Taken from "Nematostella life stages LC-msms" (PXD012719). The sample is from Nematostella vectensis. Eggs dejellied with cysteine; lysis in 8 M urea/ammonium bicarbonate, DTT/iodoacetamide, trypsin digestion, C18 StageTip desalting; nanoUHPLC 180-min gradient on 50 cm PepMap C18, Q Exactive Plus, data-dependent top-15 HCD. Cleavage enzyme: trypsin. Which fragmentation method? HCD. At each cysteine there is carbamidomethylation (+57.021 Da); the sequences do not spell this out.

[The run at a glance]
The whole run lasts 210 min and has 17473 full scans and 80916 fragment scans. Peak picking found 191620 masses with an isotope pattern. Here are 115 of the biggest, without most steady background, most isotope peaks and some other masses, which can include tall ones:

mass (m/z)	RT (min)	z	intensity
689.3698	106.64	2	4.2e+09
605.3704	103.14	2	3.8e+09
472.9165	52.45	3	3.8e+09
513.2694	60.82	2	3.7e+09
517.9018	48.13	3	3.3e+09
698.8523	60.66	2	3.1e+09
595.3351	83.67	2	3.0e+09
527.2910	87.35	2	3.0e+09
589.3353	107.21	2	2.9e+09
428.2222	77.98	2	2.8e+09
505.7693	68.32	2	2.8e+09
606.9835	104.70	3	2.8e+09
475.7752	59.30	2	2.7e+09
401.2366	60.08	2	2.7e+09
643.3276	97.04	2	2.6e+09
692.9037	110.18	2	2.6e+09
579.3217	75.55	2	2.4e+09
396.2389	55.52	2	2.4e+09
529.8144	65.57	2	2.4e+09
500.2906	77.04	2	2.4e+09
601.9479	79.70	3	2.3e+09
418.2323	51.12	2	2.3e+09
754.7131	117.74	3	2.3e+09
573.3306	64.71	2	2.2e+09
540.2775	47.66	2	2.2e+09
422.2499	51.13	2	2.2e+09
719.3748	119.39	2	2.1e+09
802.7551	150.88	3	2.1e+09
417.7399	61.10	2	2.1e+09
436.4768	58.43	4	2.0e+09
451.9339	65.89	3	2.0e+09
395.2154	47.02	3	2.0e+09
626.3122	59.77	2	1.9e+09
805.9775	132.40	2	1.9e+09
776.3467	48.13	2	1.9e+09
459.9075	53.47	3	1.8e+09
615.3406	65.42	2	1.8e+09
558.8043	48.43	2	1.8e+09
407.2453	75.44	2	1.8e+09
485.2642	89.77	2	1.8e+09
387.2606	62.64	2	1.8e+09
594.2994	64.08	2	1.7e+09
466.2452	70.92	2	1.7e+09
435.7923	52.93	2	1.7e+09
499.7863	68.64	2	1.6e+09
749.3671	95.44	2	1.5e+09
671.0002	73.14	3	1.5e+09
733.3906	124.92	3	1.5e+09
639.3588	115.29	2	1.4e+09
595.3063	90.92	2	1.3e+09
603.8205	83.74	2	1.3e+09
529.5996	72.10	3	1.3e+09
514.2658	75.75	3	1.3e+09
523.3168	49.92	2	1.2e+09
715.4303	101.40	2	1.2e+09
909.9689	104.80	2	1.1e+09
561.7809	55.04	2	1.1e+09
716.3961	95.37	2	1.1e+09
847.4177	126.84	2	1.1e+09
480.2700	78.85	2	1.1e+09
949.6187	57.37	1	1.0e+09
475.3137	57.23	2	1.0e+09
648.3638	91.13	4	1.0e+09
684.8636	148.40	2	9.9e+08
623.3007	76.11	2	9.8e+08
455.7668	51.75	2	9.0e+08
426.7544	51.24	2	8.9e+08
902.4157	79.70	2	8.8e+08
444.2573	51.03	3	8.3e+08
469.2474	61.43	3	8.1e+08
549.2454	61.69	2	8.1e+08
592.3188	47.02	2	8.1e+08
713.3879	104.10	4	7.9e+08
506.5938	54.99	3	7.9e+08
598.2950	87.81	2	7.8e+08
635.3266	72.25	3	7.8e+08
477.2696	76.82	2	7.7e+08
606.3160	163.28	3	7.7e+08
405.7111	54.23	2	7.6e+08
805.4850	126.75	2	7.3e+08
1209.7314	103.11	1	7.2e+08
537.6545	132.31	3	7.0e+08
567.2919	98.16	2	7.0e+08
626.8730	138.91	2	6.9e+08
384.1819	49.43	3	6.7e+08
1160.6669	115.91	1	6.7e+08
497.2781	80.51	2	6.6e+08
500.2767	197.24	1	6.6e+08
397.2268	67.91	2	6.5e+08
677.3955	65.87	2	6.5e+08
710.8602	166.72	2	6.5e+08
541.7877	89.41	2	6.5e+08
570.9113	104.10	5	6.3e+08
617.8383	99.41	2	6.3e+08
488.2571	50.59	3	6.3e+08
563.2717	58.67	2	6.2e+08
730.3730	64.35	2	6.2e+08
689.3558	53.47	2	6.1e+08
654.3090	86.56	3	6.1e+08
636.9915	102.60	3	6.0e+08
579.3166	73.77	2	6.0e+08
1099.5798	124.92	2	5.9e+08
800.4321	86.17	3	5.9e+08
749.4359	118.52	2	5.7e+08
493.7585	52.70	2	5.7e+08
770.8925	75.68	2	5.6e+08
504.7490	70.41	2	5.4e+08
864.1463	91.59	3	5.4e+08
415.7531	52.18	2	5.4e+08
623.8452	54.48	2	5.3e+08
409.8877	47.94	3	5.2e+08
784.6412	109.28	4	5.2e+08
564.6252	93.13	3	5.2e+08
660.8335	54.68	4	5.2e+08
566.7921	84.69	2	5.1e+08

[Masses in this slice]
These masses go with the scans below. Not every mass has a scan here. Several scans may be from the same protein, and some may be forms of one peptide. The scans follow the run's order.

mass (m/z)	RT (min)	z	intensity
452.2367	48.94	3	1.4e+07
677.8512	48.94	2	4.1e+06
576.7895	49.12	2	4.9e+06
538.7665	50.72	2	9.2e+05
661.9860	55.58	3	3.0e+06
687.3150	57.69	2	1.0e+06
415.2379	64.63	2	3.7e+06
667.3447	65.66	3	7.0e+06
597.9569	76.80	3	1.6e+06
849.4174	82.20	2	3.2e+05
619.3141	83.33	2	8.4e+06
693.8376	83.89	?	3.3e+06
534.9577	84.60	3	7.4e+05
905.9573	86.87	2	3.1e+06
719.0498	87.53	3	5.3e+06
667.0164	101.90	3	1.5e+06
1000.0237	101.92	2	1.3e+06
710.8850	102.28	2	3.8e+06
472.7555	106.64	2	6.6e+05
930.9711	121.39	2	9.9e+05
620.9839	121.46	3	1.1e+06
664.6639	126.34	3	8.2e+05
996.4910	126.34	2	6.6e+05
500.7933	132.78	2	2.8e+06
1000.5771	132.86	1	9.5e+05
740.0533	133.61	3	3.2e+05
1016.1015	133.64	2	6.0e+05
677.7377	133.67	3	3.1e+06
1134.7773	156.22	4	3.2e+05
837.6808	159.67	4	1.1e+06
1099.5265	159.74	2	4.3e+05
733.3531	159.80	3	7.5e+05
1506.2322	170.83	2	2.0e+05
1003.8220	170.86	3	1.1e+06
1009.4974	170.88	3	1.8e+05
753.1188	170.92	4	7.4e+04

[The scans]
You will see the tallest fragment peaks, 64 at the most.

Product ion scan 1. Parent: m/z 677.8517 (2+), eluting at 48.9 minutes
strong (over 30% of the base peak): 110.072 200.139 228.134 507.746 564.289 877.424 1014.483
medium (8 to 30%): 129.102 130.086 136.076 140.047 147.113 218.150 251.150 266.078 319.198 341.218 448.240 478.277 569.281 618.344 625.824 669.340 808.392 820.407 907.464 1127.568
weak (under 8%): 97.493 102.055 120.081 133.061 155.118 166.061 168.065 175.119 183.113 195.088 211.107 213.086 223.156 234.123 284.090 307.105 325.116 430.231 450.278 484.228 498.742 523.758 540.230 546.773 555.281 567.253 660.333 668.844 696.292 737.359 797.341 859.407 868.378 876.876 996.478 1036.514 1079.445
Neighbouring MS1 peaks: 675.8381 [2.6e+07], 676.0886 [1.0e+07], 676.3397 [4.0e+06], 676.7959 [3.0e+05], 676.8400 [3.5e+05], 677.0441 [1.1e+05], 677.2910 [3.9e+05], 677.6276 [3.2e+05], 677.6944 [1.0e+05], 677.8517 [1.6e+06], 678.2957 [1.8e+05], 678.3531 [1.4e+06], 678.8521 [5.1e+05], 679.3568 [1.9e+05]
Matches:
  NIIHGSDAVETAK: 0.99
Fragment annotation: 102.055 (imm(E)), 110.072 (imm(H)), 129.102 (y1-18), 130.086 (y1-17), 147.113 (y1), 195.088 (internal-HG), 200.139 (a2), 211.107 (b2-17), 218.150 (y2), 223.156 (internal-IH-28), 228.134 (b2), 251.150 (internal-IH), 319.198 (y3), 341.218 (b3), 430.231 (y4-18), 448.240 (y4), 478.277 (b4), 498.742 (y10-18^2+), 507.746 (y10^2+), 555.281 (y11-18^2+), 564.289 (y11^2+), 569.281 (b11^2+), 618.344 (y6), 668.844 (prec-18^2+), 669.340 (prec-17^2+), 737.359 (b7), 808.392 (b8), 820.407 (y8), 877.424 (y9), 907.464 (b9), 996.478 (y10-18), 1014.483 (y10), 1036.514 (b10), 1127.568 (y11)

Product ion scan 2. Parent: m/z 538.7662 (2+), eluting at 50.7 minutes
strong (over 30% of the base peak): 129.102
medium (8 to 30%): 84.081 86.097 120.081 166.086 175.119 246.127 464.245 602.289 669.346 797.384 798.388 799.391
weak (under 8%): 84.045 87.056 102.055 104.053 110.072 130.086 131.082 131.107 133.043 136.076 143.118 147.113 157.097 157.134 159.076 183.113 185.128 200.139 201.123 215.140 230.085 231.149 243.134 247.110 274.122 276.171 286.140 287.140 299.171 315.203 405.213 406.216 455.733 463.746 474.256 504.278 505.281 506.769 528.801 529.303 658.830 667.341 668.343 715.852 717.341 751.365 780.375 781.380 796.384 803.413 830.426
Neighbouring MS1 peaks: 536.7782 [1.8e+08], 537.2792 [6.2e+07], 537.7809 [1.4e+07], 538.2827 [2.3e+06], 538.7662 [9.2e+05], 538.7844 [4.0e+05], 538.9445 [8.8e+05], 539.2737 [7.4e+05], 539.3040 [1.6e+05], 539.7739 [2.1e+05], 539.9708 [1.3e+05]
Matches:
  VM(+15.99)LGETDPAK: 0.90
Fragment annotation: 84.045 (imm(E-18)), 84.081 (imm(K-17)), 86.097 (imm(L/I)), 102.055 (imm(E)), 104.053 (imm(M)), 129.102 (y1-18), 130.086 (y1-17), 147.113 (y1), 183.113 (b2-64), 200.139 (y2-18), 201.123 (y2-17), 247.110 (b2), 315.203 (y3), 506.769 (prec-64^2+), 717.341 (y7), 830.426 (y8)

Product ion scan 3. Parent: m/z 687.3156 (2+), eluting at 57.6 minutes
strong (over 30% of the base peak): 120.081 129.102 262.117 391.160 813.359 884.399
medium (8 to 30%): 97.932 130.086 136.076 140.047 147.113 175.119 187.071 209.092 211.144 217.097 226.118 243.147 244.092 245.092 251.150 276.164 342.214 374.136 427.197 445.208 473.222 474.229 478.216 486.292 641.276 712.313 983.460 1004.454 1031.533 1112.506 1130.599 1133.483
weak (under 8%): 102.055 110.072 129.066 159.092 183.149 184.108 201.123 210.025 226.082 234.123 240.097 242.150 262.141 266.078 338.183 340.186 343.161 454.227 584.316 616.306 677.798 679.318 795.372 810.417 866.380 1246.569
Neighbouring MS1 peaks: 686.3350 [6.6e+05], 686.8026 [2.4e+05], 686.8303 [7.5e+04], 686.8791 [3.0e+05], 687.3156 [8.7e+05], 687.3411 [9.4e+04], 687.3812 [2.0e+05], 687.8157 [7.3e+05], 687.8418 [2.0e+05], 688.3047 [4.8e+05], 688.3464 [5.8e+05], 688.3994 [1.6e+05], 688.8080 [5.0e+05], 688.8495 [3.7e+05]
Matches:
  FNEVATAYSEDK: 0.99
Fragment annotation: 102.055 (imm(E)), 120.081 (imm(F)), 129.102 (y1-18), 130.086 (y1-17), 136.076 (imm(Y)), 147.113 (y1), 226.082 (internal-NE-18), 234.123 (a2), 244.092 (internal-NE), 245.092 (b2-17), 262.117 (b2), 262.141 (y2), 343.161 (internal-NEV), 374.136 (b3-17), 391.160 (b3), 478.216 (y4), 641.276 (y5), 712.313 (y6), 813.359 (y7), 866.380 (y8-18), 884.399 (y8), 983.460 (b9), 1112.506 (b10)

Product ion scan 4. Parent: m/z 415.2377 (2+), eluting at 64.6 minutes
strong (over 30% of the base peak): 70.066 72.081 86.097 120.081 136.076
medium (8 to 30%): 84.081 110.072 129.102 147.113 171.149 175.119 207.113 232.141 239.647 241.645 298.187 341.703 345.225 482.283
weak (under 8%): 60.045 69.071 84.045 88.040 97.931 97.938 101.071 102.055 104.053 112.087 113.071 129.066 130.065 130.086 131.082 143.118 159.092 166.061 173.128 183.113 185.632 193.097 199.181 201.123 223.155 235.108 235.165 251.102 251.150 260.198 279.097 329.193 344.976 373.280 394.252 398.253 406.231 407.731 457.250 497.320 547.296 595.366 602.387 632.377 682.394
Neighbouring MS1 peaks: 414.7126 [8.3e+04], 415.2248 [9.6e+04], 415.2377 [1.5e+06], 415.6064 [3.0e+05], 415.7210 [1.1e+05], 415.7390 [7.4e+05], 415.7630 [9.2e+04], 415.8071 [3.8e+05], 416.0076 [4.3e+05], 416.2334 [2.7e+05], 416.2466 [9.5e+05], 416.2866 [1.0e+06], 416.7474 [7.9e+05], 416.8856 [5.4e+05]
Matches:
  FSIHIGR: 0.99
Fragment annotation: 60.045 (imm(S)), 86.097 (imm(L/I)), 110.072 (imm(H)), 112.087 (imm(R-17)), 120.081 (imm(F)), 173.128 (internal-SI-28), 175.119 (y1), 183.113 (internal-SI-18), 201.123 (internal-SI), 207.113 (a2), 223.155 (internal-IH-28), 232.141 (y2), 235.108 (b2), 241.645 (y4^2+), 251.150 (internal-IH), 298.187 (y5^2+), 341.703 (y6^2+), 345.225 (y3), 406.231 (prec-18^2+), 482.283 (y4), 595.366 (y5), 682.394 (y6)

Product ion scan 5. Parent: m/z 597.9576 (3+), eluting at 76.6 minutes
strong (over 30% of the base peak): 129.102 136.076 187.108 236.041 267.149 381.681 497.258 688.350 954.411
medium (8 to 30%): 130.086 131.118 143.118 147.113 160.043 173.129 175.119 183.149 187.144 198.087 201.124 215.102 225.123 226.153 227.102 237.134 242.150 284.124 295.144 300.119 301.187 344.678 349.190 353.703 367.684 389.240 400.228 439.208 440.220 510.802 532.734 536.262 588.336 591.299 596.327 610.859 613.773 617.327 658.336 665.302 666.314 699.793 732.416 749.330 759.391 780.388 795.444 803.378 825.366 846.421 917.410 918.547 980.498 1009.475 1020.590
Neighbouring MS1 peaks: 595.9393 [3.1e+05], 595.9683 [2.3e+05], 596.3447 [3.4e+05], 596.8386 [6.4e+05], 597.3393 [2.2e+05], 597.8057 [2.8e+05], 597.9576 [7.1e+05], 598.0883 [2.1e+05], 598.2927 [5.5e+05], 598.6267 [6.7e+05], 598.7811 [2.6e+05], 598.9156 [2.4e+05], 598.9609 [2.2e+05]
Matches:
  GPHFPEPLNDPSDIEK: 0.99
Fragment annotation: 129.102 (y1-18), 130.086 (y1-17), 147.113 (y1), 300.119 (internal-DPS), 344.678 (y6^2+), 381.681 (b7^2+), 389.240 (y3), 439.208 (b4), 536.262 (b5), 591.299 (y5), 665.302 (b6), 688.350 (y6), 803.378 (y7), 917.410 (y8)

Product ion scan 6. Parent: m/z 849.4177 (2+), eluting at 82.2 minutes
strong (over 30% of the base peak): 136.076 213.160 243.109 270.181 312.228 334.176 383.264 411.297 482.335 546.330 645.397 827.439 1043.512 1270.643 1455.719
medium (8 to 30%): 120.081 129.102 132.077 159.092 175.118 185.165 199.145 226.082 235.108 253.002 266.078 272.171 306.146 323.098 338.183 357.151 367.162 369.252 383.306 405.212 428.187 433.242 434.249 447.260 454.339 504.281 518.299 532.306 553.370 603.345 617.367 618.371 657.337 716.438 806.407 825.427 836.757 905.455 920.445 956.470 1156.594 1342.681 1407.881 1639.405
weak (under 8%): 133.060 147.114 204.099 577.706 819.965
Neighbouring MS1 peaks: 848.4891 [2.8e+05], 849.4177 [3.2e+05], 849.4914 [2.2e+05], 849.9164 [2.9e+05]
Matches:
  NQNANISEGLGYVYR: 0.99
Fragment annotation: 136.076 (imm(Y)), 175.118 (y1), 226.082 (b2-17), 243.109 (b2), 334.176 (internal-LGY), 338.183 (y2), 357.151 (b3), 428.187 (b4), 433.242 (internal-LGYV), 657.337 (y5), 827.439 (y7), 956.470 (y8), 1043.512 (y9), 1156.594 (y10), 1270.643 (y11), 1455.719 (y13)

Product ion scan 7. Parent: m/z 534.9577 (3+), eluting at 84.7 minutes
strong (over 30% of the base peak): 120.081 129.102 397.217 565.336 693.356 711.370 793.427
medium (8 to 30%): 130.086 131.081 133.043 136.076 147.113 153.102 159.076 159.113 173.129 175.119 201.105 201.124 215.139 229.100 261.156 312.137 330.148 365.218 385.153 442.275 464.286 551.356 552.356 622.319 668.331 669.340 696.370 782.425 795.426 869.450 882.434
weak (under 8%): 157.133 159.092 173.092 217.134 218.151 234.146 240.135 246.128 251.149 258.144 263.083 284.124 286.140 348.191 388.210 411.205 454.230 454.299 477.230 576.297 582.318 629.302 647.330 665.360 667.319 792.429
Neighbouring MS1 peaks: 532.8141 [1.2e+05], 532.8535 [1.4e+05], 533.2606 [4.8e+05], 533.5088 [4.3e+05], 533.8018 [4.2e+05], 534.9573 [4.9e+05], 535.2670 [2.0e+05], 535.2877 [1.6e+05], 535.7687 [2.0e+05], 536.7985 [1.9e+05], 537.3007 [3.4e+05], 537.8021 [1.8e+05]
Matches:
  EKLGPDAVPMTVFAK: 0.99
Fragment annotation: 120.081 (imm(F)), 129.102 (y1-18), 130.086 (y1-17), 147.113 (y1), 201.105 (internal-PM-28), 201.124 (y2-17), 218.151 (y2), 229.100 (internal-PM), 240.135 (b2-18), 258.144 (b2), 284.124 (internal-PDA), 286.140 (internal-DAV), 312.137 (internal-PMT-18), 330.148 (internal-PMT), 348.191 (y3-17), 365.218 (y3), 388.210 (y7-18^2+), 397.217 (y7^2+), 464.286 (y4), 565.336 (y5), 622.319 (b6-18), 693.356 (b13^2+), 696.370 (y6), 711.370 (b7), 792.429 (b8-18), 793.427 (y7)

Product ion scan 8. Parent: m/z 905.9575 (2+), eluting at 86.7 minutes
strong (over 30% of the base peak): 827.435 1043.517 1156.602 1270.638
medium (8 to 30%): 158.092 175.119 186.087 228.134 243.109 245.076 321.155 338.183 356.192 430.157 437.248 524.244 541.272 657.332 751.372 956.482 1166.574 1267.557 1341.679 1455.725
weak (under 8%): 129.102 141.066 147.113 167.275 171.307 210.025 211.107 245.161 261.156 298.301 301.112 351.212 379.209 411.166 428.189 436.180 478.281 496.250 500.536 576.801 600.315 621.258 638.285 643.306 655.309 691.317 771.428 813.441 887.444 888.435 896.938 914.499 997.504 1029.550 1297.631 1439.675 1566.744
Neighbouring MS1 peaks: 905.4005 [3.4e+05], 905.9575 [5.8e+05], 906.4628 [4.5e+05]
Compared with scan 6, the neutral mass is about 113.08 Da heavier. Recurring here: scan 6's y2, y5, y7, y8, y9, y10, y11 and y13. Shifted by that mass: that scan's b2 to 356.192 (b3 here), b4 to 541.272 (b5 here).
Matches:
  LNQNANISEGLGYVYR: 0.99
Fragment annotation: 158.092 (y1-17), 175.119 (y1), 186.087 (internal-NA), 211.107 (b2-17), 228.134 (b2), 243.109 (internal-NQ), 321.155 (y2-17), 338.183 (y2), 356.192 (b3), 428.189 (internal-NQNA), 437.248 (y3), 524.244 (b5-17), 541.272 (b5), 600.315 (y4), 638.285 (b6-17), 655.309 (b6), 657.332 (y5), 751.372 (b7-17), 827.435 (y7), 896.938 (prec-18^2+), 956.482 (y8), 1043.517 (y9), 1156.602 (y10), 1270.638 (y11), 1341.679 (y12), 1455.725 (y13), 1566.744 (y14-17)

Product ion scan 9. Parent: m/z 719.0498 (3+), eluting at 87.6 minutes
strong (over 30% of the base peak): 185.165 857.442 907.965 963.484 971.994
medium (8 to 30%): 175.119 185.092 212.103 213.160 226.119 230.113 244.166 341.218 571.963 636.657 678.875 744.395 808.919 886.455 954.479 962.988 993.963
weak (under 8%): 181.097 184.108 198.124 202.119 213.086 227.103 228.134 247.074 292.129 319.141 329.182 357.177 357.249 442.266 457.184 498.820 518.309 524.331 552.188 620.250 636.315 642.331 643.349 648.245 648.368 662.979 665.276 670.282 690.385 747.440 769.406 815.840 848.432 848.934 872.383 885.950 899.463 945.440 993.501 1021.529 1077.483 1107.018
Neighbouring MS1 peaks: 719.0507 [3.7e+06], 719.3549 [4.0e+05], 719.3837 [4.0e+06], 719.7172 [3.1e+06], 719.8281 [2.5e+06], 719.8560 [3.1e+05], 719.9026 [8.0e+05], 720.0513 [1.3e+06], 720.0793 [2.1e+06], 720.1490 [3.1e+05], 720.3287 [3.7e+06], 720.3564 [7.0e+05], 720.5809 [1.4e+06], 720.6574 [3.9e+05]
Matches:
  IVQTPEMACELTLQPIRR: 0.99
Fragment annotation: 175.119 (y1), 185.165 (a2), 198.124 (internal-QP-28), 202.119 (internal-QT-28), 212.103 (internal-QT-18), 213.160 (b2), 226.119 (internal-QP), 227.103 (internal-PE), 228.134 (internal-VQ), 230.113 (internal-QT), 329.182 (internal-VQT), 341.218 (b3), 442.266 (b4), 498.820 (y8^2+), 524.331 (y4-17), 643.349 (y10^2+), 678.875 (y11^2+), 744.395 (y12^2+), 808.919 (y13^2+), 848.432 (y14-18^2+), 848.934 (y14-17^2+), 857.442 (y14^2+), 907.965 (y15^2+), 962.988 (y16-18^2+), 963.484 (y16-17^2+), 971.994 (y16^2+), 1021.529 (y17^2+)

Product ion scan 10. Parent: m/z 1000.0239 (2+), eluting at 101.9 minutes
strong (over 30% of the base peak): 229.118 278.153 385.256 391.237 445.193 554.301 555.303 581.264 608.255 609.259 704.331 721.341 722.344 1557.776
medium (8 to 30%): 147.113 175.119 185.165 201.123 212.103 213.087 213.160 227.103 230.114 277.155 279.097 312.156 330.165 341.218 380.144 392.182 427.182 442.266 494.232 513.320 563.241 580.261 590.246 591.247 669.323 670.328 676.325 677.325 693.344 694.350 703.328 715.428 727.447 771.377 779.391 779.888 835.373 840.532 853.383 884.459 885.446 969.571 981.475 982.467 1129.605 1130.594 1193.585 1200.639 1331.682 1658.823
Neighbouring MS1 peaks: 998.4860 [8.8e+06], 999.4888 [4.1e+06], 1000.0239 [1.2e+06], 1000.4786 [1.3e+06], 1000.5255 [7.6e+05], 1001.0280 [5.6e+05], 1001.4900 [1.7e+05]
Compared with scan 9, the neutral mass is about 156.09 Da lighter. Shared peaks include scan 9's b2, b3, b4 and y1. Moved by the same mass, divided by the ion's charge: that scan's y14^2+ to 779.391 (y13^2+ here).
Matches:
  IVQTPEMACELTLQPIR: 0.99
Fragment annotation: 175.119 (y1), 185.165 (a2), 213.160 (b2), 341.218 (b3), 385.256 (y3), 442.266 (b4), 513.320 (y4), 727.447 (y6), 779.391 (y13^2+), 779.888 (y13^2+ M+1), 840.532 (y7), 969.571 (y8), 1129.605 (y9), 1200.639 (y10), 1331.682 (y11), 1557.776 (y13), 1658.823 (y14)

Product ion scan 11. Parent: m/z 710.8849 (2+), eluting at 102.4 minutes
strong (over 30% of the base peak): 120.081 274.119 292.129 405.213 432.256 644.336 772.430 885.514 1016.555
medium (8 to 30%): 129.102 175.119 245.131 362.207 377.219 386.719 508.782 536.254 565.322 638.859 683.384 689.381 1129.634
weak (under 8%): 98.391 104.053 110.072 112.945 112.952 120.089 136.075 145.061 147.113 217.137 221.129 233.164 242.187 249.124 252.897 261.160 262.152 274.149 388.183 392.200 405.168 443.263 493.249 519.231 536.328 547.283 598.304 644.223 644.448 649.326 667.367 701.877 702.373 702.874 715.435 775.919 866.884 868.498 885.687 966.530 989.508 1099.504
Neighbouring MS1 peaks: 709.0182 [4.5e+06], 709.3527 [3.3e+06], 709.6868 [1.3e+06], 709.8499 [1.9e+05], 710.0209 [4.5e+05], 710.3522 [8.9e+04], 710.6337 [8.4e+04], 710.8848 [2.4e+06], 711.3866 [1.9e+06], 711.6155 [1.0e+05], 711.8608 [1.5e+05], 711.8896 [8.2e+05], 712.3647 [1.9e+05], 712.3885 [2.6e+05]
Matches:
  (+43.01)-TFLMIKPDAVSR: 0.90
Fragment annotation: 104.053 (imm(M)), 120.081 (imm(F)), 145.061 (b1), 175.119 (y1), 217.137 (internal-LM-28), 233.164 (internal-FL-28), 242.187 (internal-IK), 245.131 (internal-LM), 261.160 (internal-FL), 262.152 (y2), 274.119 (b2-18), 292.129 (b2), 377.219 (a3), 386.719 (y7^2+), 392.200 (internal-FLM), 405.213 (b3), 432.256 (y4), 443.263 (y8^2+), 508.782 (y9^2+), 536.254 (b4), 547.283 (y5), 565.322 (y10^2+), 638.859 (y11^2+), 644.336 (y6), 701.877 (prec-18^2+), 702.373 (prec-17^2+), 702.874 (prec-17^2+ M+1), 772.430 (y7), 885.514 (y8), 989.508 (b8), 1016.555 (y9), 1129.634 (y10)

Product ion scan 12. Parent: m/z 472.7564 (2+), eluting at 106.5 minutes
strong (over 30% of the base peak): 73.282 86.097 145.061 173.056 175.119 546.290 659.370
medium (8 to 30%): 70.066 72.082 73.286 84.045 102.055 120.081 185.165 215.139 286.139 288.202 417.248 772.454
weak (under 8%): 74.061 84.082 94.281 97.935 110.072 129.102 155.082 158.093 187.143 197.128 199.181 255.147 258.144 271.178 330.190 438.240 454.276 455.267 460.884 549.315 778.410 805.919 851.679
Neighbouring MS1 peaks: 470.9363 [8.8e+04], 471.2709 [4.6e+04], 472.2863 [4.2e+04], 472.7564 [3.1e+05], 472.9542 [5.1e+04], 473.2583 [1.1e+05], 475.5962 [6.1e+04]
Matches:
  LGDLEEIR: 0.99
Fragment annotation: 84.045 (imm(E-18)), 86.097 (imm(L/I)), 102.055 (imm(E)), 145.061 (internal-GD-28), 158.093 (y1-17), 173.056 (internal-GD), 175.119 (y1), 258.144 (a3), 271.178 (y2-17), 286.139 (b3), 288.202 (y2), 330.190 (y5^2+), 417.248 (y3), 546.290 (y4), 659.370 (y5)

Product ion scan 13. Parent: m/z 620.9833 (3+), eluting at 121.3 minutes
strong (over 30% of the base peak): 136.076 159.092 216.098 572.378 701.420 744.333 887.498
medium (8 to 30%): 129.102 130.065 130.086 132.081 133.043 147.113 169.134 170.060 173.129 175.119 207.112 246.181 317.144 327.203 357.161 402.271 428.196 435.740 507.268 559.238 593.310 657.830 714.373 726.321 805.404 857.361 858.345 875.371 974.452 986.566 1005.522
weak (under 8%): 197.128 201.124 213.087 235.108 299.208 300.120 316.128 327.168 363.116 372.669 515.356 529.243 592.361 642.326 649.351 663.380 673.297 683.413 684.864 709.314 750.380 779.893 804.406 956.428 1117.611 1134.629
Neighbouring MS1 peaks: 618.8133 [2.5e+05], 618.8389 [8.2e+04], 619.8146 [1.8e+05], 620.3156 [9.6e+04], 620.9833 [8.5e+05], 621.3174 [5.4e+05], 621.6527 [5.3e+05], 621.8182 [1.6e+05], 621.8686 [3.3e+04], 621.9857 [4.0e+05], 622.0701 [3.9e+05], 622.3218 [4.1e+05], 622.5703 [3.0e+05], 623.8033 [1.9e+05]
Matches:
  SQTPVCAMVWEGLGVVK: 0.99
Fragment annotation: 129.102 (y1-18), 130.086 (y1-17), 133.043 (imm(C(cam))), 147.113 (y1), 159.092 (imm(W)), 169.134 (internal-PV-28), 173.129 (y3^2+), 197.128 (internal-PV), 216.098 (b2), 246.181 (y2), 300.120 (b3-17), 316.128 (internal-WE), 317.144 (b3), 327.168 (internal-QTP), 327.203 (internal-GLGV), 357.161 (internal-PVC), 363.116 (internal-CAM), 402.271 (y4), 428.196 (internal-PVCA), 435.740 (y8-17^2+), 515.356 (y5), 559.238 (internal-PVCAM), 572.378 (y6), 673.297 (b6), 683.413 (y7-18), 701.420 (y7), 726.321 (b7-18), 744.333 (b7), 857.361 (b8-18), 858.345 (b8-17), 875.371 (b8), 887.498 (y8), 956.428 (b9-18), 974.452 (b9), 986.566 (y9), 1117.611 (y10)

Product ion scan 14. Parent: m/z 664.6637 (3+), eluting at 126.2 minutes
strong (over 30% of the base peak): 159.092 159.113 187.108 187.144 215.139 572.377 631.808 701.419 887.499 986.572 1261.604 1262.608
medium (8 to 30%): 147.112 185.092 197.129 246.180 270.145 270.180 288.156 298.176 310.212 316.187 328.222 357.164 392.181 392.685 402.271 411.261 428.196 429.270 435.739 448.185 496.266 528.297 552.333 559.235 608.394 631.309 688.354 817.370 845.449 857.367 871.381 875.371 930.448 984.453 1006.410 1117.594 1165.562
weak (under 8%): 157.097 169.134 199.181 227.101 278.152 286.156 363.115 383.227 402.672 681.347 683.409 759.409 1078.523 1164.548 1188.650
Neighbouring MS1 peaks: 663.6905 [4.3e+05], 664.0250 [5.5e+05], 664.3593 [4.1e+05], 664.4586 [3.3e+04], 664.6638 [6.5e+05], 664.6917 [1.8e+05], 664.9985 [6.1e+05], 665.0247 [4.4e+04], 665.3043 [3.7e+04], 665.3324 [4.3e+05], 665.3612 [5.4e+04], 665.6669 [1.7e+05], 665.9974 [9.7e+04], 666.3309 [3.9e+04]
Against scan 13, this peptide measures about 131.04 Da heavier. Recurring here: that scan's y1, y2, y4, y6, y7, y8, y9 and y10. Moved by the same mass: that scan's b3 to 448.185 (b4 here), b7 to 875.371 (b8 here), b8 to 1006.410 (b9 here).
Matches:
  MSQTPVCAMVWEGLGVVK: 0.99
Fragment annotation: 147.112 (y1), 159.092 (imm(W)), 246.180 (y2), 270.180 (internal-LGV), 298.176 (internal-TPV), 328.222 (y3-17), 363.115 (internal-CAM), 402.271 (y4), 428.196 (internal-PVCA), 435.739 (y8-17^2+), 448.185 (b4), 559.235 (internal-PVCAM), 572.377 (y6), 683.409 (y7-18), 701.419 (y7), 857.367 (b8-18), 875.371 (b8), 887.499 (y8), 986.572 (y9), 1006.410 (b9), 1117.594 (y10), 1188.650 (y11)

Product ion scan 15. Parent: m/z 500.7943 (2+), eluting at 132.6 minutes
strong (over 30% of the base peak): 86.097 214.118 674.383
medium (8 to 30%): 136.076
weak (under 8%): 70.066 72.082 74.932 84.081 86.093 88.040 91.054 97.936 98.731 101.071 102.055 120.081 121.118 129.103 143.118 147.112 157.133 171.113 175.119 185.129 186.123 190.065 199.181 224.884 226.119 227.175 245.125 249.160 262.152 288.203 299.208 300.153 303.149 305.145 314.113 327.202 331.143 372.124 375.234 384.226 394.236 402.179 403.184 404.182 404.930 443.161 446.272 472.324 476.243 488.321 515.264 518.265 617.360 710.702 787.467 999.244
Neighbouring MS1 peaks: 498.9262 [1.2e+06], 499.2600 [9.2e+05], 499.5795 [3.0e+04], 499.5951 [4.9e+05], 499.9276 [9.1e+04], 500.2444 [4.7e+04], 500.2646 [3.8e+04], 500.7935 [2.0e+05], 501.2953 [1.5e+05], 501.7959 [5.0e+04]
Matches:
  (+43.01)-GLIGEIISR: 0.85
  anything else: 0.15
Fragment annotation: 86.097 (imm(L/I)), 102.055 (imm(E)), 143.118 (internal-IG-28), 171.113 (internal-IG), 175.119 (y1), 186.123 (a2), 199.181 (internal-LI-28), 214.118 (b2), 227.175 (internal-LI), 245.125 (y2-17), 262.152 (y2), 299.208 (a3), 300.153 (internal-IGE), 327.202 (b3), 375.234 (y3), 384.226 (b4), 394.236 (y7^2+), 488.321 (y4), 617.360 (y5), 674.383 (y6), 787.467 (y7)

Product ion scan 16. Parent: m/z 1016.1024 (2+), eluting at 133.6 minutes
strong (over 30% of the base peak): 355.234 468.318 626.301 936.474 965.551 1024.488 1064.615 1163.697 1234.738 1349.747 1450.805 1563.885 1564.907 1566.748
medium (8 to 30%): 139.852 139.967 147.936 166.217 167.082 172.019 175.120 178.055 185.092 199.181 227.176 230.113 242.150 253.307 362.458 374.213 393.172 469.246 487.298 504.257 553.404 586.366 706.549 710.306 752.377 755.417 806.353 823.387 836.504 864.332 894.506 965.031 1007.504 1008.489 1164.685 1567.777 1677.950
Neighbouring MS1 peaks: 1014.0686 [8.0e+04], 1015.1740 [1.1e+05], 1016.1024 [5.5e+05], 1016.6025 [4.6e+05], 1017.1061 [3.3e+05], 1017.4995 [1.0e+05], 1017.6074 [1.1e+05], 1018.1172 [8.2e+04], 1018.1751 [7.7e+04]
Matches:
  LLQILTDAVVEHLVLQAR: 0.99
Fragment annotation: 175.120 (y1), 199.181 (a2), 227.176 (b2), 242.150 (internal-LQ), 355.234 (b3), 374.213 (y3), 468.318 (b4), 487.298 (y4), 586.366 (y5), 836.504 (y7), 894.506 (y16-17^2+), 965.551 (y8), 1064.615 (y9), 1163.697 (y10), 1234.738 (y11), 1349.747 (y12), 1450.805 (y13), 1563.885 (y14)

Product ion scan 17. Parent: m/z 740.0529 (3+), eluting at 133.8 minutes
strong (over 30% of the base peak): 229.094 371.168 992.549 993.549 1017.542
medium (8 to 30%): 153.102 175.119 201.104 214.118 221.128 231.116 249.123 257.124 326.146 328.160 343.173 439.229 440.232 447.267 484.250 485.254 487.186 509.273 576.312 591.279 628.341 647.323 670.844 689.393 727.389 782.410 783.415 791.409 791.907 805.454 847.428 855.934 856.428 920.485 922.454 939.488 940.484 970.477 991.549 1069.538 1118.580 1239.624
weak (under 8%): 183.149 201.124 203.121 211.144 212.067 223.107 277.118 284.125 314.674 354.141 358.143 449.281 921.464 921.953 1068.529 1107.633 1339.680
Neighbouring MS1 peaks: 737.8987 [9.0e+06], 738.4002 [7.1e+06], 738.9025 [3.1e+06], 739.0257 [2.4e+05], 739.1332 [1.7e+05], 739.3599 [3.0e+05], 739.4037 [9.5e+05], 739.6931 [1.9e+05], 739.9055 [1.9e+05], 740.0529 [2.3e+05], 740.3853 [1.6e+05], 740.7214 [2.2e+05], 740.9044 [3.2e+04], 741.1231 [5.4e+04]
Matches:
  TFENVIPEGITPDEILFQR: 0.90
Fragment annotation: 175.119 (y1), 221.128 (a2), 231.116 (b2-18), 249.123 (b2), 509.273 (y8^2+), 591.279 (b5), 805.454 (y6), 920.485 (y7), 1017.542 (y8), 1118.580 (y9)

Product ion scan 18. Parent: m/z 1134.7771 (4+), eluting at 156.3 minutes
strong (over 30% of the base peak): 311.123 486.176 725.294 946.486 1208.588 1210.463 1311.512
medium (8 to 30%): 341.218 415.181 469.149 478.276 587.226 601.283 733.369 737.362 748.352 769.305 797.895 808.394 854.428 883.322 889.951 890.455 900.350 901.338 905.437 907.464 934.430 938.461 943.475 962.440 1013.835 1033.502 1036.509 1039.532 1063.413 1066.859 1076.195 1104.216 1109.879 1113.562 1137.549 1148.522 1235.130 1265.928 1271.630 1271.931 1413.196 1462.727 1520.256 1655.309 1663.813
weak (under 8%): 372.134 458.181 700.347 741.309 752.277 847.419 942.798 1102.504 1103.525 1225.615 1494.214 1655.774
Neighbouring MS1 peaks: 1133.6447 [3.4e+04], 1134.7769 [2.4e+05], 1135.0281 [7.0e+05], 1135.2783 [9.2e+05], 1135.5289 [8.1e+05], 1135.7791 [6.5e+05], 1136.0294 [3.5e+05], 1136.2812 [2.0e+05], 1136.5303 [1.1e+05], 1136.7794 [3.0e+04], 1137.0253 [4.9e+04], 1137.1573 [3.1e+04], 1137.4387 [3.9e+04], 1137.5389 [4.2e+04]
Relative to scan 1, this peptide measures about 3181.39 Da heavier. Shared peaks include that scan's b3, b4, b7, b8, b9 and b10.
Matches:
  NIIHGSDAVETAKEEIALWFKDDELVDWTPCNNPWMYE: 0.99
Fragment annotation: 311.123 (y2), 341.218 (b3), 372.134 (internal-PCN), 415.181 (internal-PWM), 478.276 (b4), 486.176 (internal-PCNN), 725.294 (y5), 733.369 (b14^2+), 737.362 (b7), 769.305 (internal-PCNNPW), 797.895 (b15^2+), 808.394 (b8), 854.428 (b16^2+), 889.951 (b17^2+), 890.455 (b17^2+ M+1), 907.464 (b9), 946.486 (b18^2+), 1013.835 (b27^3+), 1036.509 (b10), 1039.532 (b19^2+), 1137.549 (b11), 1208.588 (b12), 1210.463 (y9), 1225.615 (b22-18^2+), 1311.512 (y10), 1413.196 (b25^2+), 1462.727 (b26^2+), 1520.256 (b27^2+), 1655.309 (b29-17^2+), 1663.813 (b29^2+)

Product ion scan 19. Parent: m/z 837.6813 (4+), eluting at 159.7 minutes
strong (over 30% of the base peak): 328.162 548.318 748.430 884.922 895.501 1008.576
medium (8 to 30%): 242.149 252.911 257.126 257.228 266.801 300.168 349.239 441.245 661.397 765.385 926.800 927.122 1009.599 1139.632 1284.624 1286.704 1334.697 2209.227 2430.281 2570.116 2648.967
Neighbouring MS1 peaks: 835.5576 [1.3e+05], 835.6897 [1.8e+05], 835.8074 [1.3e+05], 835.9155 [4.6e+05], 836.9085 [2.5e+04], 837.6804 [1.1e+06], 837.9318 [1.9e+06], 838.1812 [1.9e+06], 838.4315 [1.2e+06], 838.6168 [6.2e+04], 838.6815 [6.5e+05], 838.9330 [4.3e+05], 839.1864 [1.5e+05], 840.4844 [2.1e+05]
Matches:
  AGAQILQVFESHGGLLGHDMFMLFSLPYLR: 0.90
Fragment annotation: 242.149 (internal-QI), 257.126 (internal-GAQ), 300.168 (a4), 328.162 (b4), 441.245 (b5), 548.318 (y4), 661.397 (y5), 748.430 (y6), 895.501 (y7), 1008.576 (y8), 1139.632 (y9), 1286.704 (y10)

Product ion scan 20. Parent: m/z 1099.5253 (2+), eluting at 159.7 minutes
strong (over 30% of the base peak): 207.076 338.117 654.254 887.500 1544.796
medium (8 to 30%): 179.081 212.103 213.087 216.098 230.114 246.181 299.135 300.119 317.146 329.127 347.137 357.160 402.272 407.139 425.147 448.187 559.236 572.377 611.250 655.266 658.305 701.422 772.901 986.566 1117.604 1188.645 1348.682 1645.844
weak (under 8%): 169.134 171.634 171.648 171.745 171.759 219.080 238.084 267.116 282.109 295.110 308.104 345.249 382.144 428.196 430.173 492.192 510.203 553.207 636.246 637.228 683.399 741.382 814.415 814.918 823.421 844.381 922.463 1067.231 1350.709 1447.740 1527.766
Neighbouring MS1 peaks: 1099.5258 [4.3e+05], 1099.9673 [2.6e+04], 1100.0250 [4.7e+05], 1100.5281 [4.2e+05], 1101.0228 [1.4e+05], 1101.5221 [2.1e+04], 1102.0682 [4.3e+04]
Compared with scan 14, the neutral mass is about 206.07 Da heavier. The peaks in common include that scan's y2, y4, y6, y7, y8, y9, y10 and y11. Shifted by that mass: that scan's b4 to 654.254 (b5 here).
Matches:
  (+43.01)-YMSQTPVCAMVWEGLGVVK: 0.85
  anything else: 0.15
Fragment annotation: 179.081 (a1), 207.076 (b1), 212.103 (internal-QT-18), 216.098 (internal-SQ), 219.080 (internal-MS), 230.114 (internal-QT), 246.181 (y2), 299.135 (internal-SQT-18), 317.146 (internal-SQT), 329.127 (internal-MSQ-18), 338.117 (b2), 345.249 (y3), 347.137 (internal-MSQ), 357.160 (internal-PVC), 402.272 (y4), 407.139 (b3-18), 425.147 (b3), 428.196 (internal-PVCA), 448.187 (internal-MSQT), 553.207 (b4), 559.236 (internal-PVCAM), 572.377 (y6), 636.246 (b5-18), 637.228 (b5-17), 654.254 (b5), 658.305 (internal-PVCAMV), 701.422 (y7), 772.901 (y14^2+), 814.415 (y15-18^2+), 814.918 (y15-17^2+), 823.421 (y15^2+), 887.500 (y8), 922.463 (y17-17^2+), 986.566 (y9), 1117.604 (y10), 1188.645 (y11), 1348.682 (y12), 1447.740 (y13), 1527.766 (y14-17), 1544.796 (y14), 1645.844 (y15)

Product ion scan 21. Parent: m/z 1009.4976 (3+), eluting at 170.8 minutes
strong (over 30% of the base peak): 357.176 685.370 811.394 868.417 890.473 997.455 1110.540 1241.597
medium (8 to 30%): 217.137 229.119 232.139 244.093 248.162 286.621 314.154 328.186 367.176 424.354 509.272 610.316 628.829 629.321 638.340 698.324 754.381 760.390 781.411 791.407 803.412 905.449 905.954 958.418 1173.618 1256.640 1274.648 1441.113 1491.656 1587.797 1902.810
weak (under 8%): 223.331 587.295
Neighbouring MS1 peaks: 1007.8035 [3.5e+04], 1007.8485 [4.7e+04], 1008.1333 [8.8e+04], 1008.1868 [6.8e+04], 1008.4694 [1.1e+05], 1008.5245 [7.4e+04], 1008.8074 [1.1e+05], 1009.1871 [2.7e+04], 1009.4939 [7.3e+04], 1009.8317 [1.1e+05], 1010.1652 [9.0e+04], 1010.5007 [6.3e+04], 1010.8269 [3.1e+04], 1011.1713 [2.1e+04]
Matches:
  VPLFGFTGAPWTLM(+15.99)SYMIEGGGSTNFTK as its M+1 isotope: 0.75
  VPLFGFTGAPWTLMSYM(+15.99)IEGGGSTNFTK as its M+1 isotope: 0.10
Same sequence; the site is what is uncertain.
Fragment annotation (best match): 244.093 (internal-EGG), 248.162 (y2), 357.176 (internal-IEGG), 509.272 (y4), 610.316 (y5), 754.381 (y7), 811.394 (y8), 868.417 (y9), 890.473 (b9), 997.455 (y10), 1110.540 (y11), 1173.618 (b11), 1241.597 (y12), 1256.640 (b12-18), 1274.648 (b12), 1491.656 (y14)

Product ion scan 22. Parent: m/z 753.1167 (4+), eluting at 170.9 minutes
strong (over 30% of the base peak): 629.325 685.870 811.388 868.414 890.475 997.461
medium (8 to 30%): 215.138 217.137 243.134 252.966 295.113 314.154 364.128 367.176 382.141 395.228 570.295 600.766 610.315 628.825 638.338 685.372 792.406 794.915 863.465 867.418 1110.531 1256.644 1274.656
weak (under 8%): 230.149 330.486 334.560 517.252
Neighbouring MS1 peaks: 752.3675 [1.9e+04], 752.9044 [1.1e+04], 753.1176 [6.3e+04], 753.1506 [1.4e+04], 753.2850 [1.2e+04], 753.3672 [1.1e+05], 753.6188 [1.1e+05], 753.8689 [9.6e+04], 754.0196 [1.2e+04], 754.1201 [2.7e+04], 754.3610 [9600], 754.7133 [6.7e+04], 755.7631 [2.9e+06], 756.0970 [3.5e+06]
Matches:
  VPLFGFTGAPWTLMSYMIEGGGSTNFTK: 0.90
Fragment annotation: 215.138 (internal-TL), 230.149 (y2-18), 243.134 (internal-IE), 382.141 (internal-MSY), 395.228 (y3), 610.315 (y5), 811.388 (y8), 868.414 (y9), 890.475 (b9), 997.461 (y10), 1110.531 (y11), 1256.644 (b12-18), 1274.656 (b12)

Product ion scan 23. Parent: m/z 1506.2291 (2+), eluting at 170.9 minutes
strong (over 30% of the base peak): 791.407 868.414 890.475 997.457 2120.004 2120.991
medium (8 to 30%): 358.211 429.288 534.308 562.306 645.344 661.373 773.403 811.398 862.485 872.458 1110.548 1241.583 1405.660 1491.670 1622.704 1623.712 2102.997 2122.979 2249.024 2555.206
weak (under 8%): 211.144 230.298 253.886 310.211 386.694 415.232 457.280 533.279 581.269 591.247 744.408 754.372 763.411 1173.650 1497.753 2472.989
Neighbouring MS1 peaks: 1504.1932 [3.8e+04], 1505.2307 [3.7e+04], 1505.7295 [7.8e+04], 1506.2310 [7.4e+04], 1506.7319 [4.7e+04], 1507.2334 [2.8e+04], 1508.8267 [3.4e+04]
Matches:
  VPLFGFTGAPWTLMSYMIEGGGSTNFTK as its M+2 isotope: 0.90
Fragment annotation: 211.144 (internal-PL), 310.211 (b3), 358.211 (internal-PLF), 415.232 (internal-PLFG), 429.288 (a4), 457.280 (b4), 562.306 (internal-PLFGF), 661.373 (b6), 744.408 (b7-18), 754.372 (y7), 811.398 (y8), 862.485 (a9), 868.414 (y9), 872.458 (b9-18), 890.475 (b9), 997.457 (y10), 1110.548 (y11), 1241.583 (y12), 1491.670 (y14), 1622.704 (y15), 1623.712 (y15 M+1), 2120.004 (y19), 2120.991 (y19 M+1)

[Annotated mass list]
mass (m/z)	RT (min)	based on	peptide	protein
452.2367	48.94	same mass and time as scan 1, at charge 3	NIIHGSDAVETAK	Nucleoside diphosphate kinase (A7SE68)
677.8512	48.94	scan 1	NIIHGSDAVETAK	Nucleoside diphosphate kinase (A7SE68)
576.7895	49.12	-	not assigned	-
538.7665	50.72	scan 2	VM(+15.99)LGETDPAK	Nucleoside diphosphate kinase (A7SE68)
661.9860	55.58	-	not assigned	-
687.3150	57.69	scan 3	FNEVATAYSEDK	Peptidyl-prolyl cis-trans isomerase (A7SIW4)
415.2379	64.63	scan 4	FSIHIGR	Nucleoside diphosphate kinase (A7SE68)
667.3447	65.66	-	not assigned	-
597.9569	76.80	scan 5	GPHFPEPLNDPSDIEK	Uroporphyrinogen decarboxylase (A7SJQ0)
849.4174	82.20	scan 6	NQNANISEGLGYVYR	Uroporphyrinogen decarboxylase (A7SJQ0)
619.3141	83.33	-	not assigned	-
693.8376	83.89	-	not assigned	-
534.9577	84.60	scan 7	EKLGPDAVPMTVFAK	Uroporphyrinogen decarboxylase (A7SJQ0)
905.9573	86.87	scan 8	LNQNANISEGLGYVYR	Uroporphyrinogen decarboxylase (A7SJQ0)
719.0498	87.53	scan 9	IVQTPEMACELTLQPIRR	Uroporphyrinogen decarboxylase (A7SJQ0)
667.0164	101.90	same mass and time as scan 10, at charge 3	IVQTPEMACELTLQPIR	Uroporphyrinogen decarboxylase (A7SJQ0)
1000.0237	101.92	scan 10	IVQTPEMACELTLQPIR	Uroporphyrinogen decarboxylase (A7SJQ0)
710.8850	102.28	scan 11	(+43.01)-TFLMIKPDAVSR	Nucleoside diphosphate kinase (A7SE68)
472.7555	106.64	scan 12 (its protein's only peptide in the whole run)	LGDLEEIR	RNA-dependent RNA polymerase (A7SSD5) (rests on one peptide)
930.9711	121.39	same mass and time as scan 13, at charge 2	SQTPVCAMVWEGLGVVK	Nucleoside diphosphate kinase (A7SE68)
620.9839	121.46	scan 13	SQTPVCAMVWEGLGVVK	Nucleoside diphosphate kinase (A7SE68)
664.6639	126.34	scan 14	MSQTPVCAMVWEGLGVVK	Nucleoside diphosphate kinase (A7SE68)
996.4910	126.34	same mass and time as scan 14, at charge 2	MSQTPVCAMVWEGLGVVK	Nucleoside diphosphate kinase (A7SE68)
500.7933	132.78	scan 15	(+43.01)-GLIGEIISR	Nucleoside diphosphate kinase (A7SE68)
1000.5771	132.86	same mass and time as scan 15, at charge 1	(+43.01)-GLIGEIISR	Nucleoside diphosphate kinase (A7SE68)
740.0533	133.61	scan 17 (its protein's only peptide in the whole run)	TFENVIPEGITPDEILFQR	Uncharacterized protein (A7SCK3) (rests on one peptide)
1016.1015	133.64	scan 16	LLQILTDAVVEHLVLQAR	Uroporphyrinogen decarboxylase (A7SJQ0)
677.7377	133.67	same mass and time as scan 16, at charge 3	LLQILTDAVVEHLVLQAR	Uroporphyrinogen decarboxylase (A7SJQ0)
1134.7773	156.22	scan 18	NIIHGSDAVETAKEEIALWFKDDELVDWTPCNNPWMYE	Nucleoside diphosphate kinase (A7SE68)
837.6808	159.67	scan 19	AGAQILQVFESHGGLLGHDMFMLFSLPYLR	Uroporphyrinogen decarboxylase (A7SJQ0)
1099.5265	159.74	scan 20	(+43.01)-YMSQTPVCAMVWEGLGVVK	Nucleoside diphosphate kinase (A7SE68)
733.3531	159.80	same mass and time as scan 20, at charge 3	(+43.01)-YMSQTPVCAMVWEGLGVVK	Nucleoside diphosphate kinase (A7SE68)
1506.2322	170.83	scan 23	VPLFGFTGAPWTLMSYMIEGGGSTNFTK as its M+2 isotope	Uroporphyrinogen decarboxylase (A7SJQ0)
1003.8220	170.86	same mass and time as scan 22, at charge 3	VPLFGFTGAPWTLMSYMIEGGGSTNFTK	Uroporphyrinogen decarboxylase (A7SJQ0)
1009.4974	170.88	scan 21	VPLFGFTGAPWTLM(+15.99)SYMIEGGGSTNFTK as its M+1 isotope (site uncertain)	Uroporphyrinogen decarboxylase (A7SJQ0)
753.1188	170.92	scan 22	VPLFGFTGAPWTLMSYMIEGGGSTNFTK	Uroporphyrinogen decarboxylase (A7SJQ0)

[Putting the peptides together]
- Scans 1, 2, 4, 11, 13, 14, 15, 18 and 20: 9 peptides of Nucleoside diphosphate kinase (NEMVEDRAFT_v1g169568, A7SE68). These scans cover residues 7-27, 67-85, 89-98 and 108-152 of its 152 residues.
- Scans 5, 6, 7, 8, 9, 10, 16, 19, 21, 22 and 23: 9 peptides of Uroporphyrinogen decarboxylase (NEMVEDRAFT_v1g190553, A7SJQ0). These scans cover residues 59-76, 106-137, 150-177, 192-239 and 247-261 of its 371 residues.